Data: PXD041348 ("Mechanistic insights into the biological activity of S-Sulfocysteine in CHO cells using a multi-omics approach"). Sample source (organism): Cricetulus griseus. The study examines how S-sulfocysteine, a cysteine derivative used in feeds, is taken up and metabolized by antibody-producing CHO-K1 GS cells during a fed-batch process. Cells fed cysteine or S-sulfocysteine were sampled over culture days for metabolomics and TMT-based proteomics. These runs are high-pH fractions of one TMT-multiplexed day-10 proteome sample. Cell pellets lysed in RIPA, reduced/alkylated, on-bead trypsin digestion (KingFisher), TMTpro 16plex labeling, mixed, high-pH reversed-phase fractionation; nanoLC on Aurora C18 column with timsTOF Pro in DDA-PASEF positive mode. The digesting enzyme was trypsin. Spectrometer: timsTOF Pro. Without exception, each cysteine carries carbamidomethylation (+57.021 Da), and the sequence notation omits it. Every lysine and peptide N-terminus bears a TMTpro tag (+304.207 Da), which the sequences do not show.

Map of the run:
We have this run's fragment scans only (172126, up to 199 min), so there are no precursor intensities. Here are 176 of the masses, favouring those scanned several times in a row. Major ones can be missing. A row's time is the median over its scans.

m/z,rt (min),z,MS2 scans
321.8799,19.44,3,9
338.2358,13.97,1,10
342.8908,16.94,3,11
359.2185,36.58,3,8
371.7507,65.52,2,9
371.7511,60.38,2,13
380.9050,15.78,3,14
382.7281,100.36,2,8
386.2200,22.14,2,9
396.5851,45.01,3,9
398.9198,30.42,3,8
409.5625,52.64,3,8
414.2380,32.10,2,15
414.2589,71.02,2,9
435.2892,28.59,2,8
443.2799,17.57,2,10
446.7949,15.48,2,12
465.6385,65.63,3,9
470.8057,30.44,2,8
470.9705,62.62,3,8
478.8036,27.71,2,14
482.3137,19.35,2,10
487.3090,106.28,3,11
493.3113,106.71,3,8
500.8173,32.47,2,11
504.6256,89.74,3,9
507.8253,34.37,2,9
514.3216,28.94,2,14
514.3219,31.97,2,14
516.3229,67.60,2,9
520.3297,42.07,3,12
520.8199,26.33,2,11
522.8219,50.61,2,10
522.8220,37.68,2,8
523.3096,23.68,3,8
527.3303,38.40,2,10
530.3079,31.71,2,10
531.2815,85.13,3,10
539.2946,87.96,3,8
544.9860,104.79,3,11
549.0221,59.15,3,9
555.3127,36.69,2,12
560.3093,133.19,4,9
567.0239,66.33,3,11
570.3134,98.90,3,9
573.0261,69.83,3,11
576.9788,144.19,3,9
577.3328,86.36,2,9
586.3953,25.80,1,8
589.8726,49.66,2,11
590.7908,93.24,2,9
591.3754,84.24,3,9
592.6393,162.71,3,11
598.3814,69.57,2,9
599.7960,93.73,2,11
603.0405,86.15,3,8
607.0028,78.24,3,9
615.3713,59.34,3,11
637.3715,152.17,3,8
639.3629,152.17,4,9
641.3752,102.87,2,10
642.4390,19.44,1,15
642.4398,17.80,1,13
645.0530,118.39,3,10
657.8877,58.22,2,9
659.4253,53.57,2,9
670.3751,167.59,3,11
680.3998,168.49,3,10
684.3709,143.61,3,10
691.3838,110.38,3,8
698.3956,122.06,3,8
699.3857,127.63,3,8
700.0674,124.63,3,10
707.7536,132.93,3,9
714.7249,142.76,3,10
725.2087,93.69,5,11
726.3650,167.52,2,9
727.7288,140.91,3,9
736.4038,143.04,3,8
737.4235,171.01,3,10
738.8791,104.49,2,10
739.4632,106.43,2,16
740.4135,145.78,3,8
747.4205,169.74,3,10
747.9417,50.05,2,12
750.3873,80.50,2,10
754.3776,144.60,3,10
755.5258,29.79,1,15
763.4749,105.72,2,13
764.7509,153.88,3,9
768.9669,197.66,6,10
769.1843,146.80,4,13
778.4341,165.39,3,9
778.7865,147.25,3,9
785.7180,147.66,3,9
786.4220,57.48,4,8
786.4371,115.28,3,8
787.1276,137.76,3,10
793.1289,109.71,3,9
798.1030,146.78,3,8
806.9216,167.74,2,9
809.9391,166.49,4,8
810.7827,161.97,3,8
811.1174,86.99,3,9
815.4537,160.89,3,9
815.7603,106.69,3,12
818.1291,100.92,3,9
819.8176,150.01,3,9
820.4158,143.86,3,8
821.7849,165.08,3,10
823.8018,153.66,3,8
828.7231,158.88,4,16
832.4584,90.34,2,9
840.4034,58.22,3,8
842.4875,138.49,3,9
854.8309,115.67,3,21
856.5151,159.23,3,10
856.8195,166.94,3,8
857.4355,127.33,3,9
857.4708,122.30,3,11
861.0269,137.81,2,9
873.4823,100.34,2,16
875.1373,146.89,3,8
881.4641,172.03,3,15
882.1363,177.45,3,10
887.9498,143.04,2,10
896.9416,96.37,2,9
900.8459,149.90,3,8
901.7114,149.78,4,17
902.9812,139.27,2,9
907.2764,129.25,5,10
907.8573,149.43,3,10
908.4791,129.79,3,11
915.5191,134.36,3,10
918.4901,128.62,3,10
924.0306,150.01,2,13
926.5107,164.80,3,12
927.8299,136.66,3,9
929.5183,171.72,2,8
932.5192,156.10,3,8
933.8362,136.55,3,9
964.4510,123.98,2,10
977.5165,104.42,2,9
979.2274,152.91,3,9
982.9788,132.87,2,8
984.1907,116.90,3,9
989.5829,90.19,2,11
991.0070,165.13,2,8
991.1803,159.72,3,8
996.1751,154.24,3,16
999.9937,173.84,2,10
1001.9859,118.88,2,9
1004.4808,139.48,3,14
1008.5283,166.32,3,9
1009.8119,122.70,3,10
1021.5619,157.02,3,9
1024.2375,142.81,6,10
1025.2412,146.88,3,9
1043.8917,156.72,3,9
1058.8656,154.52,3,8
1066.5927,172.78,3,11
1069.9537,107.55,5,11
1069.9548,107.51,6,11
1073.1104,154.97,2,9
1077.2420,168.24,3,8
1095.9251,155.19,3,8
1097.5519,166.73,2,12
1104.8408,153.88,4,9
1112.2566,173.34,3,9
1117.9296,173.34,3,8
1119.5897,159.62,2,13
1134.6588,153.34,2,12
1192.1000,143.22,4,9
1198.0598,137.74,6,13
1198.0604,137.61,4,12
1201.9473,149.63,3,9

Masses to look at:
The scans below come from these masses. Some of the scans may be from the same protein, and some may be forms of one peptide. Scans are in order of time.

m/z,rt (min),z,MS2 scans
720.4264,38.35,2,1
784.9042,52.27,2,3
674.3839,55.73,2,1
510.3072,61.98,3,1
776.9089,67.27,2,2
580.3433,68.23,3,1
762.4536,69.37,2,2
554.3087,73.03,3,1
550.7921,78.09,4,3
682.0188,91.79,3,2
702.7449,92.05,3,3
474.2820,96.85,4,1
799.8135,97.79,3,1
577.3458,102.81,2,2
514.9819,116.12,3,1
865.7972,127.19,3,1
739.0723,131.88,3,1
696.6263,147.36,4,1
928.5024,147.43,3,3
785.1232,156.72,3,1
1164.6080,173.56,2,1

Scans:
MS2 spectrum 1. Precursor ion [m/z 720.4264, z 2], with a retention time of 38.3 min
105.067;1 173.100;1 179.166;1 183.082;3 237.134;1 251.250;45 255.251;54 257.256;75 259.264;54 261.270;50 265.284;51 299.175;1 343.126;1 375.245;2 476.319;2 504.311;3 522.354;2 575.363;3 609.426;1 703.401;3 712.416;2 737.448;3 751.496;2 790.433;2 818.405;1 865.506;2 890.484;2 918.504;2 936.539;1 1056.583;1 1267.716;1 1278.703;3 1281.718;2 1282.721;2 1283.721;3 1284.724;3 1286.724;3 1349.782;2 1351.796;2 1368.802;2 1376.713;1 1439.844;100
Likeliest peptide: AQAQSQKA
ID confidence: moderate
Protein: Large ribosomal subunit protein eL34 (Rpl34, A0A3L7IDE1), if the peptide is right
Peak annotations:
476.319 a2+
504.311 b2+
522.354 y2+
703.401 b4+
737.448 y4+
790.433 b5+
865.506 y5+
918.504 b6+
936.539 y6+
1439.844 precursor+

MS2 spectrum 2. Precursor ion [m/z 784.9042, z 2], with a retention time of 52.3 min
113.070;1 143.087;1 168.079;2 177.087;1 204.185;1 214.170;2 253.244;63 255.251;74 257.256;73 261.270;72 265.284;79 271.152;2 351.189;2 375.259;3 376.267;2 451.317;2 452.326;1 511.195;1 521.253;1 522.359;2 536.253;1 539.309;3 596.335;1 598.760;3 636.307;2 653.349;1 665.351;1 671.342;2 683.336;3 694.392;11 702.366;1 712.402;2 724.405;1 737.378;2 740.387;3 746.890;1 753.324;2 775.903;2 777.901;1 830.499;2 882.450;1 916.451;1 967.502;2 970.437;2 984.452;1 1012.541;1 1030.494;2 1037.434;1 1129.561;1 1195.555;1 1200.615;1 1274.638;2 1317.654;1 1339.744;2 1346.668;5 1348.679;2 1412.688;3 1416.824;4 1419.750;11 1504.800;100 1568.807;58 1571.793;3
Likeliest peptide: AYGGSM[Oxidation]CAK
ID confidence: strong
Protein: Large ribosomal subunit protein eL34 (Rpl34, A0A3L7IDE1)
Peak annotations:
451.317 y1+
522.359 y2+
539.309 b2+
596.335 b3+
653.349 b4+
665.351 y3-NH3+
740.387 b5+
775.903 precursor-H2O++
916.451 y5+
1030.494 y7+
1129.561 y8-CH4SO+
1568.807 precursor+

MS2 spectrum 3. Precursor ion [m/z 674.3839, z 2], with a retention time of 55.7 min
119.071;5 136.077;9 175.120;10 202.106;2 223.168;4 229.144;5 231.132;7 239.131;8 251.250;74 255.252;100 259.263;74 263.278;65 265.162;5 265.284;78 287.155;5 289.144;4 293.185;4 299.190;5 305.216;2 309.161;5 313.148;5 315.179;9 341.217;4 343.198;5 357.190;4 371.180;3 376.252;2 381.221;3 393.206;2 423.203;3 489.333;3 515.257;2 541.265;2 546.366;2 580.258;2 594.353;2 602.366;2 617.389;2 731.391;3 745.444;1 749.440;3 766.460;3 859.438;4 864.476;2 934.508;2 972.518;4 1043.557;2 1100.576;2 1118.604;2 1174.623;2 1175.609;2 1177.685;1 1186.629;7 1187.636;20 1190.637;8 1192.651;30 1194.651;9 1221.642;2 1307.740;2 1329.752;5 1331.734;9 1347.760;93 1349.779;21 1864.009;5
Likeliest peptide: ALGAQANVGSR
ID confidence: strong
Protein: BRISC and BRCA1-A complex member 1 (I79_005151, G3H4F0)
Peak annotations:
175.120 y1+
305.216 intact tag
357.190 y7-H2O++
376.252 b1+
393.206 y8-NH3++
489.333 b2+
515.257 y5-NH3+
546.366 b3+
617.389 b4+
731.391 y7+
745.444 b5+
859.438 y9+
972.518 y10+
1347.760 precursor+

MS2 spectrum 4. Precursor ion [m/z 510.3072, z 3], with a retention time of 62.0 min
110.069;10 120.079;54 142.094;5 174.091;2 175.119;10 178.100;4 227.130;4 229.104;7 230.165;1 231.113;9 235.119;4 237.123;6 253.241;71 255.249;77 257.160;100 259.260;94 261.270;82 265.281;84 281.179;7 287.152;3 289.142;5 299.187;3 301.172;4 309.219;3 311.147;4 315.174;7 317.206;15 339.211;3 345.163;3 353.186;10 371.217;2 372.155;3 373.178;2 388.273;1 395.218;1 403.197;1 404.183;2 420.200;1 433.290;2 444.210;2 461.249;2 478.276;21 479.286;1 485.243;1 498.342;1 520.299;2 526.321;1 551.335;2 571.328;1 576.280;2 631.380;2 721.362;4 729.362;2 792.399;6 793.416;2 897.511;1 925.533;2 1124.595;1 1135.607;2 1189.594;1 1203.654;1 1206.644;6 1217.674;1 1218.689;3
Likeliest peptide: KAGADGFVR
ID confidence: very strong
Protein: Protein HTATIP2 (H671_3g10108, A0A061IB05)
Peak annotations:
120.079 F immonium
175.119 y1+
257.160 y2-NH3+
433.290 b3++
461.249 y4-NH3+
478.276 y4+
526.321 b5++
576.280 y5-NH3+
721.362 y7+
792.399 y8+

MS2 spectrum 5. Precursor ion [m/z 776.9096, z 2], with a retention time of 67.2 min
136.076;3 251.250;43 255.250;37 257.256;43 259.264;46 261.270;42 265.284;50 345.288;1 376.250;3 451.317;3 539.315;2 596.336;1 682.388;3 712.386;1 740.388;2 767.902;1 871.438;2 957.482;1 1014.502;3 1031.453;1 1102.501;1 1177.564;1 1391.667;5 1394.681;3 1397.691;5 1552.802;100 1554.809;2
Compared with scan 2, the neutral mass is about 15.99 Da lighter. Recurring here: scan 2's b2+, b3+, b5+ and y1+. Shifted by that mass: scan 2's y7+ to 1014.502.
Likeliest peptide: AYGGSMCAK
ID confidence: strong
Protein: Large ribosomal subunit protein eL34 (Rpl34, A0A3L7IDE1)
Peak annotations:
136.076 Y immonium
376.250 b1+
451.317 y1+
539.315 b2+
596.336 b3+
682.388 y3+
740.388 b5+
767.902 precursor-H2O++
871.438 b6+
957.482 y6+
1014.502 y7+
1031.453 b7+
1102.501 b8+
1177.564 y8+
1552.802 precursor+

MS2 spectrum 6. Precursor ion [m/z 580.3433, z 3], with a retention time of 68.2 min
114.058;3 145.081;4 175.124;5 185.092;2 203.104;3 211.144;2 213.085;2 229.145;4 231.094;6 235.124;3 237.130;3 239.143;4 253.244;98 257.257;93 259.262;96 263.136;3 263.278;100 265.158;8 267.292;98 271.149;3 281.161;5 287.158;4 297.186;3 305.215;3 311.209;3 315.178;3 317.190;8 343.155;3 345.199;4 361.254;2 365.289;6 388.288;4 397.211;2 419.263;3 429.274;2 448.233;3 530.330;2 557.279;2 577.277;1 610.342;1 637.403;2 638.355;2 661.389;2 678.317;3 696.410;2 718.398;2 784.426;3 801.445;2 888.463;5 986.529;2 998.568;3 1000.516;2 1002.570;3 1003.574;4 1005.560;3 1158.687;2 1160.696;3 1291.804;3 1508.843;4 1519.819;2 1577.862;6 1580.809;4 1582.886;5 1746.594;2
Likeliest peptide: NKPLTECIR
ID confidence: moderate
Protein: Adenosine kinase (ADK, P55262), if the peptide is right
Peak annotations:
305.215 intact tag
419.263 b1+
448.233 y3+
577.277 y4+
637.403 b6-H2O++
678.317 y5+
888.463 y7+
1291.804 b6+

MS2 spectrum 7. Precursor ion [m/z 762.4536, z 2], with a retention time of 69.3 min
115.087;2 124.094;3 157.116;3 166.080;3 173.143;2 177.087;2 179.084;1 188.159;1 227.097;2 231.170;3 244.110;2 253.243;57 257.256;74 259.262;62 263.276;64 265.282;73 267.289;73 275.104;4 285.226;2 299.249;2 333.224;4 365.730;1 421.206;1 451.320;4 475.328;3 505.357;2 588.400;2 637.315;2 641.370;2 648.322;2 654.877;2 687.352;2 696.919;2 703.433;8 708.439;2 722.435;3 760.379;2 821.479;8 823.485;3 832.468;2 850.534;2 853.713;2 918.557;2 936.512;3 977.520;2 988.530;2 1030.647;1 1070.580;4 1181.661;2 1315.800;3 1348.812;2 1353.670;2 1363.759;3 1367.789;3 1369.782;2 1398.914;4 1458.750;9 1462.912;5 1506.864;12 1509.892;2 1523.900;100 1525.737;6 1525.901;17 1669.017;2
Likeliest peptide: AVLDQNQK
ID confidence: very weak
Protein: Adenosine kinase (ADK, P55262), if the peptide is right
Peak annotations:
451.320 y1+
475.328 b2+
588.400 b3+
703.433 b4+
821.479 y4+
936.512 y5+
1523.900 precursor+

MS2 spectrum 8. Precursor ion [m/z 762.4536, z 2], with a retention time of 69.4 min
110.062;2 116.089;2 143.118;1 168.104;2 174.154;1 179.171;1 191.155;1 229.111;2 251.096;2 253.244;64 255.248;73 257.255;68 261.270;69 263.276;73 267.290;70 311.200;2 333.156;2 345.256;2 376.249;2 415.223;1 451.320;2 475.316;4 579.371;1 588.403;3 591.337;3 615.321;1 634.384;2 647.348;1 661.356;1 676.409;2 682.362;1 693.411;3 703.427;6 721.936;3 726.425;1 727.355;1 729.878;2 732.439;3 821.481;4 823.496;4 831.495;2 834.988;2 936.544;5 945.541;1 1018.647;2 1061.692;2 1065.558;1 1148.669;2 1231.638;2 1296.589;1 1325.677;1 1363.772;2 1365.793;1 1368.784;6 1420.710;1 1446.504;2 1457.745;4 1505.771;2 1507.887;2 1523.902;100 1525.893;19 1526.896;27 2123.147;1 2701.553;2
Likeliest peptide: AVLDQNQK
ID confidence: strong
Protein: Adenosine kinase (ADK, P55262)
Peak annotations:
376.249 b1+
451.320 y1+
475.316 b2+
579.371 y2+
588.403 b3+
693.411 y3+
703.427 b4+
821.481 y4+
831.495 b5+
945.541 b6+
1148.669 y7+
1523.902 precursor+

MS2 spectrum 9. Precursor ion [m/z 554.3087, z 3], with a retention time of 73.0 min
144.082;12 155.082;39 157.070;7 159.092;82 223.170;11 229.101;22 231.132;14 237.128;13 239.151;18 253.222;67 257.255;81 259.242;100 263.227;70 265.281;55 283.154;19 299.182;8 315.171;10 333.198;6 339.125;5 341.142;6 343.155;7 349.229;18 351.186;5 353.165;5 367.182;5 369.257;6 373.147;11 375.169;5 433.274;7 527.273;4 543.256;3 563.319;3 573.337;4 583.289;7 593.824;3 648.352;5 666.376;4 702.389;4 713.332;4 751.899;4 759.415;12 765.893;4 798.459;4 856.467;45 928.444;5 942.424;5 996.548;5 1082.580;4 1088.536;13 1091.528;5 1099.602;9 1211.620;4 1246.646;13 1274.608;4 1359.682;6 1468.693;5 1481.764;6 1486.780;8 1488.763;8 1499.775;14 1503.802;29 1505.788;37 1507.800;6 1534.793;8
Likeliest peptide: QESRPGEWLVR
ID confidence: very strong
Protein: Protein HTATIP2 (H671_3g10108, A0A061IB05)
Peak annotations:
159.092 W immonium
433.274 b1+
702.389 y5+
759.415 y6+
856.467 y7+
1082.580 y9-NH3+
1099.602 y9+
1211.620 y10-NH3+
1486.780 b10+

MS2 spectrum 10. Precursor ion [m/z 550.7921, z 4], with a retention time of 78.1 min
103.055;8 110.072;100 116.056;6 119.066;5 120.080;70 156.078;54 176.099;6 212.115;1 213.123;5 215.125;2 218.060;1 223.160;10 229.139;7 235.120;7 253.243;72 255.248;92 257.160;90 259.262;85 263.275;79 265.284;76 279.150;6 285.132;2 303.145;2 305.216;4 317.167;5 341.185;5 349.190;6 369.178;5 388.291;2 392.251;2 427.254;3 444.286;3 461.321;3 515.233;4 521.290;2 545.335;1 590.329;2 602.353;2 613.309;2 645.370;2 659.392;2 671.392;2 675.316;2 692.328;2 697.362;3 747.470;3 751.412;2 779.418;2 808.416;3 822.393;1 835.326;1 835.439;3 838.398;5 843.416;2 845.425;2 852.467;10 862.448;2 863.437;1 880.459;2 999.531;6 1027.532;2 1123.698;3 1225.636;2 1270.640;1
Likeliest peptide: RTGCTFPEKPDFH
ID confidence: very strong
Protein: Adenosine kinase (ADK, P55262)
Peak annotations:
110.072 H immonium
120.080 F immonium
156.078 y1+
303.145 y2+
305.216 intact tag
461.321 b1+
515.233 y4+
545.335 b2-NH3+
602.353 b3-NH3+
779.418 b4+
852.467 a5+
862.448 b5-H2O+
863.437 b5-NH3+
880.459 b5+
1027.532 b6+

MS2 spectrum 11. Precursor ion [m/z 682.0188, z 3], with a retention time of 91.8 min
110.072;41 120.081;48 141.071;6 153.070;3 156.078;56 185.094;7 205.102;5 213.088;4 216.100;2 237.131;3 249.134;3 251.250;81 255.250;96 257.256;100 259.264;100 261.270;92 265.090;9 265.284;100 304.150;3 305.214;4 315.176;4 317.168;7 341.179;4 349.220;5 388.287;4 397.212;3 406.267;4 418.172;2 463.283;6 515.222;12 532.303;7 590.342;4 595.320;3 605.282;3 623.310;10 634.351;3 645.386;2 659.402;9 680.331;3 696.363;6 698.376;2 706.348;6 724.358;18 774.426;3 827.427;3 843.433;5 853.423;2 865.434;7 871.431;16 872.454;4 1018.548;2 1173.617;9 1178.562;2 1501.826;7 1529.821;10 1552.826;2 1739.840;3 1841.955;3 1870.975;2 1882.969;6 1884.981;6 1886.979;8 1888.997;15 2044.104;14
Relative to scan 10, the neutral mass is about 156.10 Da lighter. The peaks in common include scan 10's y1+ and y4+. Moved by the same mass: that scan's b4+ to 623.310 (b3+ here), b5+ to 724.358 (b4+ here), b6+ to 871.431 (b5+ here).
Likeliest peptide: TGCTFPEKPDFH
ID confidence: very strong
Protein: Adenosine kinase (ADK, P55262)
Peak annotations:
110.072 H immonium
120.081 F immonium
156.078 y1+
305.214 intact tag
406.267 b1+
418.172 y3+
463.283 b2+
515.222 y4+
595.320 a3+
623.310 b3+
645.386 int(KPD)
659.402 int(PEK)
696.363 a4+
706.348 b4-H2O+
724.358 b4+
774.426 int(EKPD)
843.433 a5+
853.423 b5-H2O+
871.431 b5+
1018.548 int(PEKPDF)
1173.617 y7+
1501.826 a8+
1529.821 b8+
1870.975 b11-H2O+
1888.997 b11+

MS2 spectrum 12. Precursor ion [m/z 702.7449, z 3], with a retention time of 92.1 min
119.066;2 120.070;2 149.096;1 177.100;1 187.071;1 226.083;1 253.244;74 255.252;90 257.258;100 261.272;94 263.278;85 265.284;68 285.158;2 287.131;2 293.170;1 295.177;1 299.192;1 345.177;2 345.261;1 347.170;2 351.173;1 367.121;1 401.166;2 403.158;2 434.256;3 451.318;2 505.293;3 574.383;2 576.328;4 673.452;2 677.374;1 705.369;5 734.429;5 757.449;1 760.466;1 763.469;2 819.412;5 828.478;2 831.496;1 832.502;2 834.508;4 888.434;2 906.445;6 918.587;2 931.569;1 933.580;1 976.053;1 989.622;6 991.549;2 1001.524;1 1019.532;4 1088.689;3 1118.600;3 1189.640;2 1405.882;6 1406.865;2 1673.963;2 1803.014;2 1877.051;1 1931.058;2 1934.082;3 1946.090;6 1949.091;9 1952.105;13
Likeliest peptide: no peptide assigned

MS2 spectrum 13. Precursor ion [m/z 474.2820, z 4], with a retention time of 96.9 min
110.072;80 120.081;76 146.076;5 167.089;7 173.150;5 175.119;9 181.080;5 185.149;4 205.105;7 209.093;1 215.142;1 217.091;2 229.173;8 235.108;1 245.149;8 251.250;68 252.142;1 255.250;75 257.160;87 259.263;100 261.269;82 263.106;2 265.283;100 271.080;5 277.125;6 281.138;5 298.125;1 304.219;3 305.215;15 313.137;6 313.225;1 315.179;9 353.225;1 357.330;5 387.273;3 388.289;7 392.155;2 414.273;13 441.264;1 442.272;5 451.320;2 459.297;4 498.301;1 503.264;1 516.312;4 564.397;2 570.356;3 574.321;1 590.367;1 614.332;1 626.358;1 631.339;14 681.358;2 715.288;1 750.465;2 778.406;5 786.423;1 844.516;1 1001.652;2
Likeliest peptide: HKELFDELVR
ID confidence: very strong
Protein: Adenosine kinase (ADK, P55262)
Peak annotations:
110.072 H immonium
120.081 F immonium
175.119 y1+
257.160 y2-NH3+
305.215 intact tag
387.273 y3+
414.273 a1+
442.272 b1+
498.301 y4-H2O+
516.312 y4+
631.339 y5+
778.406 y6+

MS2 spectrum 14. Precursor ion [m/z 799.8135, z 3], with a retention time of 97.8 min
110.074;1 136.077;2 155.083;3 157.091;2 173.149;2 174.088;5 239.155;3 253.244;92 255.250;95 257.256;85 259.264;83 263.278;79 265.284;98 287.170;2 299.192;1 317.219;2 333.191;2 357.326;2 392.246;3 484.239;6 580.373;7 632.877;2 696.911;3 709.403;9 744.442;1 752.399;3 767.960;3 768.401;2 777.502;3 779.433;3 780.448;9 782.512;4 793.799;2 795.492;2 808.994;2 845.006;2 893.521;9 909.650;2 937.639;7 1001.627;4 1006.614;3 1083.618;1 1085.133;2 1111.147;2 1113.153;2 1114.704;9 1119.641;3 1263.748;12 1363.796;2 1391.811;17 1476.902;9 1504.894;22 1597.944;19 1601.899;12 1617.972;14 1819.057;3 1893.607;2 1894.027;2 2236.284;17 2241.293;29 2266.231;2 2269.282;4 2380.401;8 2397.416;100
Likeliest peptide: SLKPNDQILAEEK
ID confidence: strong
Protein: Adenosine kinase (ADK, P55262)
Peak annotations:
392.246 b1+
580.373 y2+
709.403 y3+
744.442 b8-NH3++
780.448 y4+
793.799 precursor-H2O+++
845.006 b10++
893.521 y5+
909.650 a3+
937.639 b3+
1006.614 y6+
1263.748 b6+
1391.811 b7+
1476.902 a8+
1504.894 b8+
1617.972 b9+
2397.416 precursor+

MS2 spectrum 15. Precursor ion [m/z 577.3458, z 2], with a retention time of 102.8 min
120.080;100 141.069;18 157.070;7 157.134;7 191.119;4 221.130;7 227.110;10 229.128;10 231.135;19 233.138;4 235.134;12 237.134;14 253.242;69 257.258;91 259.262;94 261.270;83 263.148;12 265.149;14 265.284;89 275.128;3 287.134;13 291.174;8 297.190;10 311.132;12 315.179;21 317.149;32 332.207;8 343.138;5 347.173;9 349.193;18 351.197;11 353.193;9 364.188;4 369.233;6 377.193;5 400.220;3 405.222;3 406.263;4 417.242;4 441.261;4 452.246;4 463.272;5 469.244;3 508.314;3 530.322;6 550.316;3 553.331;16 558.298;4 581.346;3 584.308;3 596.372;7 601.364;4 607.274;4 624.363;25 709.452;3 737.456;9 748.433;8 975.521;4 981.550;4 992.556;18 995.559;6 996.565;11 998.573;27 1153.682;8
Likeliest peptide: TFAILER
ID confidence: strong
Protein: Beta-1,3-glucosyltransferase (H671_4g11774, A0A061I5R5)
Peak annotations:
120.080 F immonium
287.134 y2-NH3+
400.220 y3-NH3+
406.263 b1+
417.242 y3+
530.322 y4+
553.331 b2+
596.372 a3+
601.364 y5+
624.363 b3+
709.452 a4+
737.456 b4+
748.433 y6+
1153.682 precursor+

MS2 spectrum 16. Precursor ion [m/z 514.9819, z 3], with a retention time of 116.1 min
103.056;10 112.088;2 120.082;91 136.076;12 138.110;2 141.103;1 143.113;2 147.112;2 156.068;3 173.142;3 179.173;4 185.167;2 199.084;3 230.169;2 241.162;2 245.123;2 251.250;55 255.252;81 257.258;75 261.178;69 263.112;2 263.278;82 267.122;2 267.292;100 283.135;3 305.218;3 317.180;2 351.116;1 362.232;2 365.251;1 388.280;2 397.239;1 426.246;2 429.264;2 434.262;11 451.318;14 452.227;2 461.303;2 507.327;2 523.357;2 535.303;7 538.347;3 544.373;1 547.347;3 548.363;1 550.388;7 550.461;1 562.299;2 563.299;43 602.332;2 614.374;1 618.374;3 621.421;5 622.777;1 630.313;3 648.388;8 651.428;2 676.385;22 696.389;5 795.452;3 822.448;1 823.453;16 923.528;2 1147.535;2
Likeliest peptide: EEIFVAVK
ID confidence: very strong
Protein: Beta-1,3-glucosyltransferase (H671_4g11774, A0A061I5R5)
Peak annotations:
120.082 F immonium
434.262 b1+
451.318 y1+
535.303 a2+
550.388 y2+
563.299 b2+
621.421 y3+
648.388 a3+
676.385 b3+
795.452 a4+
823.453 b4+

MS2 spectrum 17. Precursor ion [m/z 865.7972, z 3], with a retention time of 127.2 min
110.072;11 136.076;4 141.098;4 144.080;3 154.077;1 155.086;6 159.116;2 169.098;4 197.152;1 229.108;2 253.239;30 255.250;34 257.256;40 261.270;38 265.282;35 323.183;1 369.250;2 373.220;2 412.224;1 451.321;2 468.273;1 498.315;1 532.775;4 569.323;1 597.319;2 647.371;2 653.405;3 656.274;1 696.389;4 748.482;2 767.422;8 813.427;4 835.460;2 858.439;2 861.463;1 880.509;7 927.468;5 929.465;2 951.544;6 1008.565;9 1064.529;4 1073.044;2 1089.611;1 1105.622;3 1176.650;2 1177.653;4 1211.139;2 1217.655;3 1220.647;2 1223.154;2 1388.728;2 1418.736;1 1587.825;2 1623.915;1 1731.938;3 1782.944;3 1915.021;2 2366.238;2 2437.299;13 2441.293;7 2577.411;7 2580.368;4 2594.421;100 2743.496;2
Likeliest peptide: YEVALAGPALELHNCMAK
ID confidence: very strong
Protein: BRISC and BRCA1-A complex member 1 (I79_005151, G3H4F0)
Peak annotations:
110.072 H immonium
136.076 Y immonium
451.321 y1+
468.273 b1+
532.775 y6++
569.323 a2+
597.319 b2+
653.405 y3+
696.389 b3+
767.422 b4+
813.427 y4+
858.439 y13++
880.509 b5+
927.468 y5+
951.544 b6+
1008.565 b7+
1064.529 y6+
1073.044 b17++
1105.622 b8+
1176.650 b9+
1587.825 y11+
1782.944 b14+

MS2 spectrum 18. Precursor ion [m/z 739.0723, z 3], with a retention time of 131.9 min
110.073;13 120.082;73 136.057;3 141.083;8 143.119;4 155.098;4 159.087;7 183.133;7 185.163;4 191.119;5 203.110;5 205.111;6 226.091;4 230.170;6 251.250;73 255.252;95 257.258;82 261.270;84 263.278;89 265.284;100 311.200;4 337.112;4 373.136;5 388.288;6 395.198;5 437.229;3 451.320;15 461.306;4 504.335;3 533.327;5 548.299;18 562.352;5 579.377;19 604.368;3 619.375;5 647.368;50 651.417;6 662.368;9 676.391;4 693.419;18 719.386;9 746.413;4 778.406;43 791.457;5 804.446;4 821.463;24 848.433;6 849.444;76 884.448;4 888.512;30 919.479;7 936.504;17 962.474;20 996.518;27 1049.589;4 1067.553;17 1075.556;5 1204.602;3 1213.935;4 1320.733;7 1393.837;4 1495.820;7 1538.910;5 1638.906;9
Against scan 8, the neutral mass is about 691.30 Da heavier. The peaks in common include that scan's y1+, y2+ and y3+. Shifted by that mass: that scan's b1+ to 1067.553 (b7+ here).
Likeliest peptide: NEVMAFAVLDQNQK
ID confidence: very strong
Protein: Adenosine kinase (ADK, P55262)
Peak annotations:
120.082 F immonium
451.320 y1+
548.299 b2+
562.352 y2-NH3+
579.377 y2+
619.375 a3+
647.368 b3+
676.391 y3-NH3+
693.419 y3+
778.406 b4+
804.446 y4-NH3+
849.444 b5+
919.479 y5-NH3+
936.504 y5+
996.518 b6+
1049.589 y6+
1067.553 b7+

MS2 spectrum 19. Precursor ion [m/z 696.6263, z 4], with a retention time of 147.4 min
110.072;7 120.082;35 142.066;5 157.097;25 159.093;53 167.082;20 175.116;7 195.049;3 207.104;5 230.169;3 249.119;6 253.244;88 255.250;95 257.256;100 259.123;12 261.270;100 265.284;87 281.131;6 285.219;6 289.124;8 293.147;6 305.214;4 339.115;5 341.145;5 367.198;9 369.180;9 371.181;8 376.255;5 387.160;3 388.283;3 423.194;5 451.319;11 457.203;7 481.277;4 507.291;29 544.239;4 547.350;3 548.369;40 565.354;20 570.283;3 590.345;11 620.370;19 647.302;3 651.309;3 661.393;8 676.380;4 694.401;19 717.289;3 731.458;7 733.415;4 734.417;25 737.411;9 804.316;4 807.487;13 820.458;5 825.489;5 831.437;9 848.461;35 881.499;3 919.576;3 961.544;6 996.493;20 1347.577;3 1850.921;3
Likeliest peptide: AMLNNLVSPSSGQMELLENK
ID confidence: very strong
Protein: Protein HTATIP2 (H671_3g10108, A0A061IB05)
Peak annotations:
305.214 intact tag
376.255 b1+
451.319 y1+
507.291 b2+
547.350 y2-H2O+
620.370 b3+
694.401 y3+
734.417 b4+
807.487 y4+
831.437 b5-NH3+
848.461 b5+
961.544 b6+

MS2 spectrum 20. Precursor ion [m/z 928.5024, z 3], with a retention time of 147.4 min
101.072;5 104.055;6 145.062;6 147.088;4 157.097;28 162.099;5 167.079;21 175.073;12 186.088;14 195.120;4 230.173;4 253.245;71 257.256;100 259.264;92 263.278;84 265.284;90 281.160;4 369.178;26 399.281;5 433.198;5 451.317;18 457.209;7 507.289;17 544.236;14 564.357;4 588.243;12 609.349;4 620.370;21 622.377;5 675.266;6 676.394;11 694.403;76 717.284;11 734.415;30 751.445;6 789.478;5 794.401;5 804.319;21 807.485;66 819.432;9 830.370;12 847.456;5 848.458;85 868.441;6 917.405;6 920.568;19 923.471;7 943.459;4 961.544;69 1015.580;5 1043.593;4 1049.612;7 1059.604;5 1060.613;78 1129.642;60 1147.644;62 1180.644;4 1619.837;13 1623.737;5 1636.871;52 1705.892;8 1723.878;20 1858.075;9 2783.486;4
The same neutral mass as scan 19, in a different charge state and at about the same time. The peaks in common include scan 19's b2+, b3+, b4+, b5+, b6+, y1+, y3+ and y4+.
Likeliest peptide: AMLNNLVSPSSGQMELLENK
ID confidence: very strong
Protein: Protein HTATIP2 (H671_3g10108, A0A061IB05)
Peak annotations:
101.072 Q immonium
186.088 int(GQ)
451.317 y1+
507.289 b2+
588.243 int(PSSGQM)
620.370 b3+
676.394 y3-H2O+
694.403 y3+
734.415 b4+
789.478 y4-H2O+
807.485 y4+
848.458 b5+
920.568 y5+
961.544 b6+
1043.593 b7-NH3+
1049.612 y6+
1060.613 b7+
1129.642 b8-H2O+
1147.644 b8+
1180.644 y7+
1723.878 y13+
2783.486 precursor+

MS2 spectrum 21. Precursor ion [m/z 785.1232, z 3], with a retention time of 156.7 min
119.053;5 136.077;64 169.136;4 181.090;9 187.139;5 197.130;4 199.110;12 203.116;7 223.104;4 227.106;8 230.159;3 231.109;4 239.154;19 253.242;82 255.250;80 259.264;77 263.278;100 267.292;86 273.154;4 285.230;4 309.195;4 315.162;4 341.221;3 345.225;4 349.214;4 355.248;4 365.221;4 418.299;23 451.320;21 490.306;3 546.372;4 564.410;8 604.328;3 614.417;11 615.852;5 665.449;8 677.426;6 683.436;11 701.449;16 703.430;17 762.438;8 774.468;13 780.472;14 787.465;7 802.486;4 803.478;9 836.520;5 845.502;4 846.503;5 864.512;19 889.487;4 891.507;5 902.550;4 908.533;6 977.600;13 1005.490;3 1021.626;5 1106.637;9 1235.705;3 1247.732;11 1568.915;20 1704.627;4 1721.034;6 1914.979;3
Likeliest peptide: LPVSYLEPELQDTIK
ID confidence: very strong
Protein: Sideroflexin-2-like protein (H671_3g9490, A0A061IDI2)
Peak annotations:
136.077 Y immonium
418.299 b1+
451.320 y1+
564.410 y2+
614.417 b3+
615.852 y8-NH3++
665.449 y3+
683.436 b4-H2O+
701.449 b4+
780.472 y4+
836.520 a5+
846.503 b5-H2O+
864.512 b5+
891.507 y5-NH3+
908.533 y5+
977.600 b6+
1021.626 y6+
1106.637 b7+
1247.732 y8+

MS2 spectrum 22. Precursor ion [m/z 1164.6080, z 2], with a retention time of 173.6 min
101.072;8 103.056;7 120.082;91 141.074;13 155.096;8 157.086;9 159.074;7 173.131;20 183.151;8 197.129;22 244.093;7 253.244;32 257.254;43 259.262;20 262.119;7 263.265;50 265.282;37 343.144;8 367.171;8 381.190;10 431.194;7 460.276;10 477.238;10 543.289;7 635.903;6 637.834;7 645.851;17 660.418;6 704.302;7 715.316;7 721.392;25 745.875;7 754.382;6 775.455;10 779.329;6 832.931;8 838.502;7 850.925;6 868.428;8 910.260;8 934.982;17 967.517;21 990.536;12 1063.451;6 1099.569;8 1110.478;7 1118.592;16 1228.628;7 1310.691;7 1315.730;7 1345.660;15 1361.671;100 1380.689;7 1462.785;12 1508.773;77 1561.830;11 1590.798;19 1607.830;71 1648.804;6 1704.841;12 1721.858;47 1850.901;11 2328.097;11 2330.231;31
Likeliest peptide: EIIDTNGAGDAFVGGFLSQL
ID confidence: moderate
Protein: Adenosine kinase (ADK, P55262), if the peptide is right
Peak annotations:
101.072 Q immonium
120.082 F immonium
244.093 int(AGD)
262.119 int(GGF)
460.276 y4+
660.418 b3+
721.392 y7+
775.455 b4+
967.517 y9+
990.536 b6+
1118.592 b8+
1361.671 b11+
1508.773 b12+
1590.798 b13-NH3+
1607.830 b13+
1704.841 b15-NH3+
1721.858 b15+
1850.901 b16-H2O+

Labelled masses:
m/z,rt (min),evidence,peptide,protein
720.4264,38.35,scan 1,AQAQSQKA (uncertain),"Rpl34, if the peptide is right"
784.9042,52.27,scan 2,AYGGSM[Oxidation]CAK,Rpl34
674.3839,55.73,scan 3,ALGAQANVGSR,BRISC and BRCA1-A complex member 1 (G3H4F0)
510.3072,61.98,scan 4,KAGADGFVR,Protein HTATIP2 (A0A061IB05)
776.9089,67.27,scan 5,AYGGSMCAK,Rpl34
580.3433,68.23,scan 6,NKPLTECIR (uncertain),"ADK, if the peptide is right"
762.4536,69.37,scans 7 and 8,AVLDQNQK,ADK
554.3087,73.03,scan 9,QESRPGEWLVR,Protein HTATIP2 (A0A061IB05)
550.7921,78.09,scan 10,RTGCTFPEKPDFH,ADK
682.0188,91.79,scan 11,TGCTFPEKPDFH,ADK
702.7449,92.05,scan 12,not assigned,-
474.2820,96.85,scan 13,HKELFDELVR,ADK
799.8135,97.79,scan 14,SLKPNDQILAEEK,ADK
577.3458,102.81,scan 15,TFAILER,"Beta-1,3-glucosyltransferase (A0A061I5R5)"
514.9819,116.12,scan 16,EEIFVAVK,"Beta-1,3-glucosyltransferase (A0A061I5R5)"
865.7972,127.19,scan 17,YEVALAGPALELHNCMAK,BRISC and BRCA1-A complex member 1 (G3H4F0)
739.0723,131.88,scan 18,NEVMAFAVLDQNQK,ADK
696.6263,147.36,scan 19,AMLNNLVSPSSGQMELLENK,Protein HTATIP2 (A0A061IB05)
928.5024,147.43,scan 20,AMLNNLVSPSSGQMELLENK,Protein HTATIP2 (A0A061IB05)
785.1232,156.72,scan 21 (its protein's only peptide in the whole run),LPVSYLEPELQDTIK,Sideroflexin-2-like protein (A0A061IDI2) (rests on one peptide)
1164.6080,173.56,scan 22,EIIDTNGAGDAFVGGFLSQL (uncertain),"ADK, if the peptide is right"

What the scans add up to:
- Scans 3 and 17: 2 peptides of BRISC and BRCA1-A complex member 1 (I79_005151, G3H4F0). These scans cover residues 45-55 and 314-331 of its 362 residues.
- Scans 4, 9, 19 and 20: 3 peptides of Protein HTATIP2 (H671_3g10108, A0A061IB05). These scans cover residues 131-139, 208-218 and 242-261 of its 476 residues.
- Scans 8, 10, 11, 13, 14 and 18: 6 peptides of Adenosine kinase (ADK, P55262). These scans cover residues 48-70, 293-306 and 349-361 of its 361 residues. Scans 6, 7 and 22 may belong here too.
- Scans 15 and 16: 2 peptides of Beta-1,3-glucosyltransferase (H671_4g11774, A0A061I5R5). These scans cover residues 325-332 and 385-391 of its 556 residues.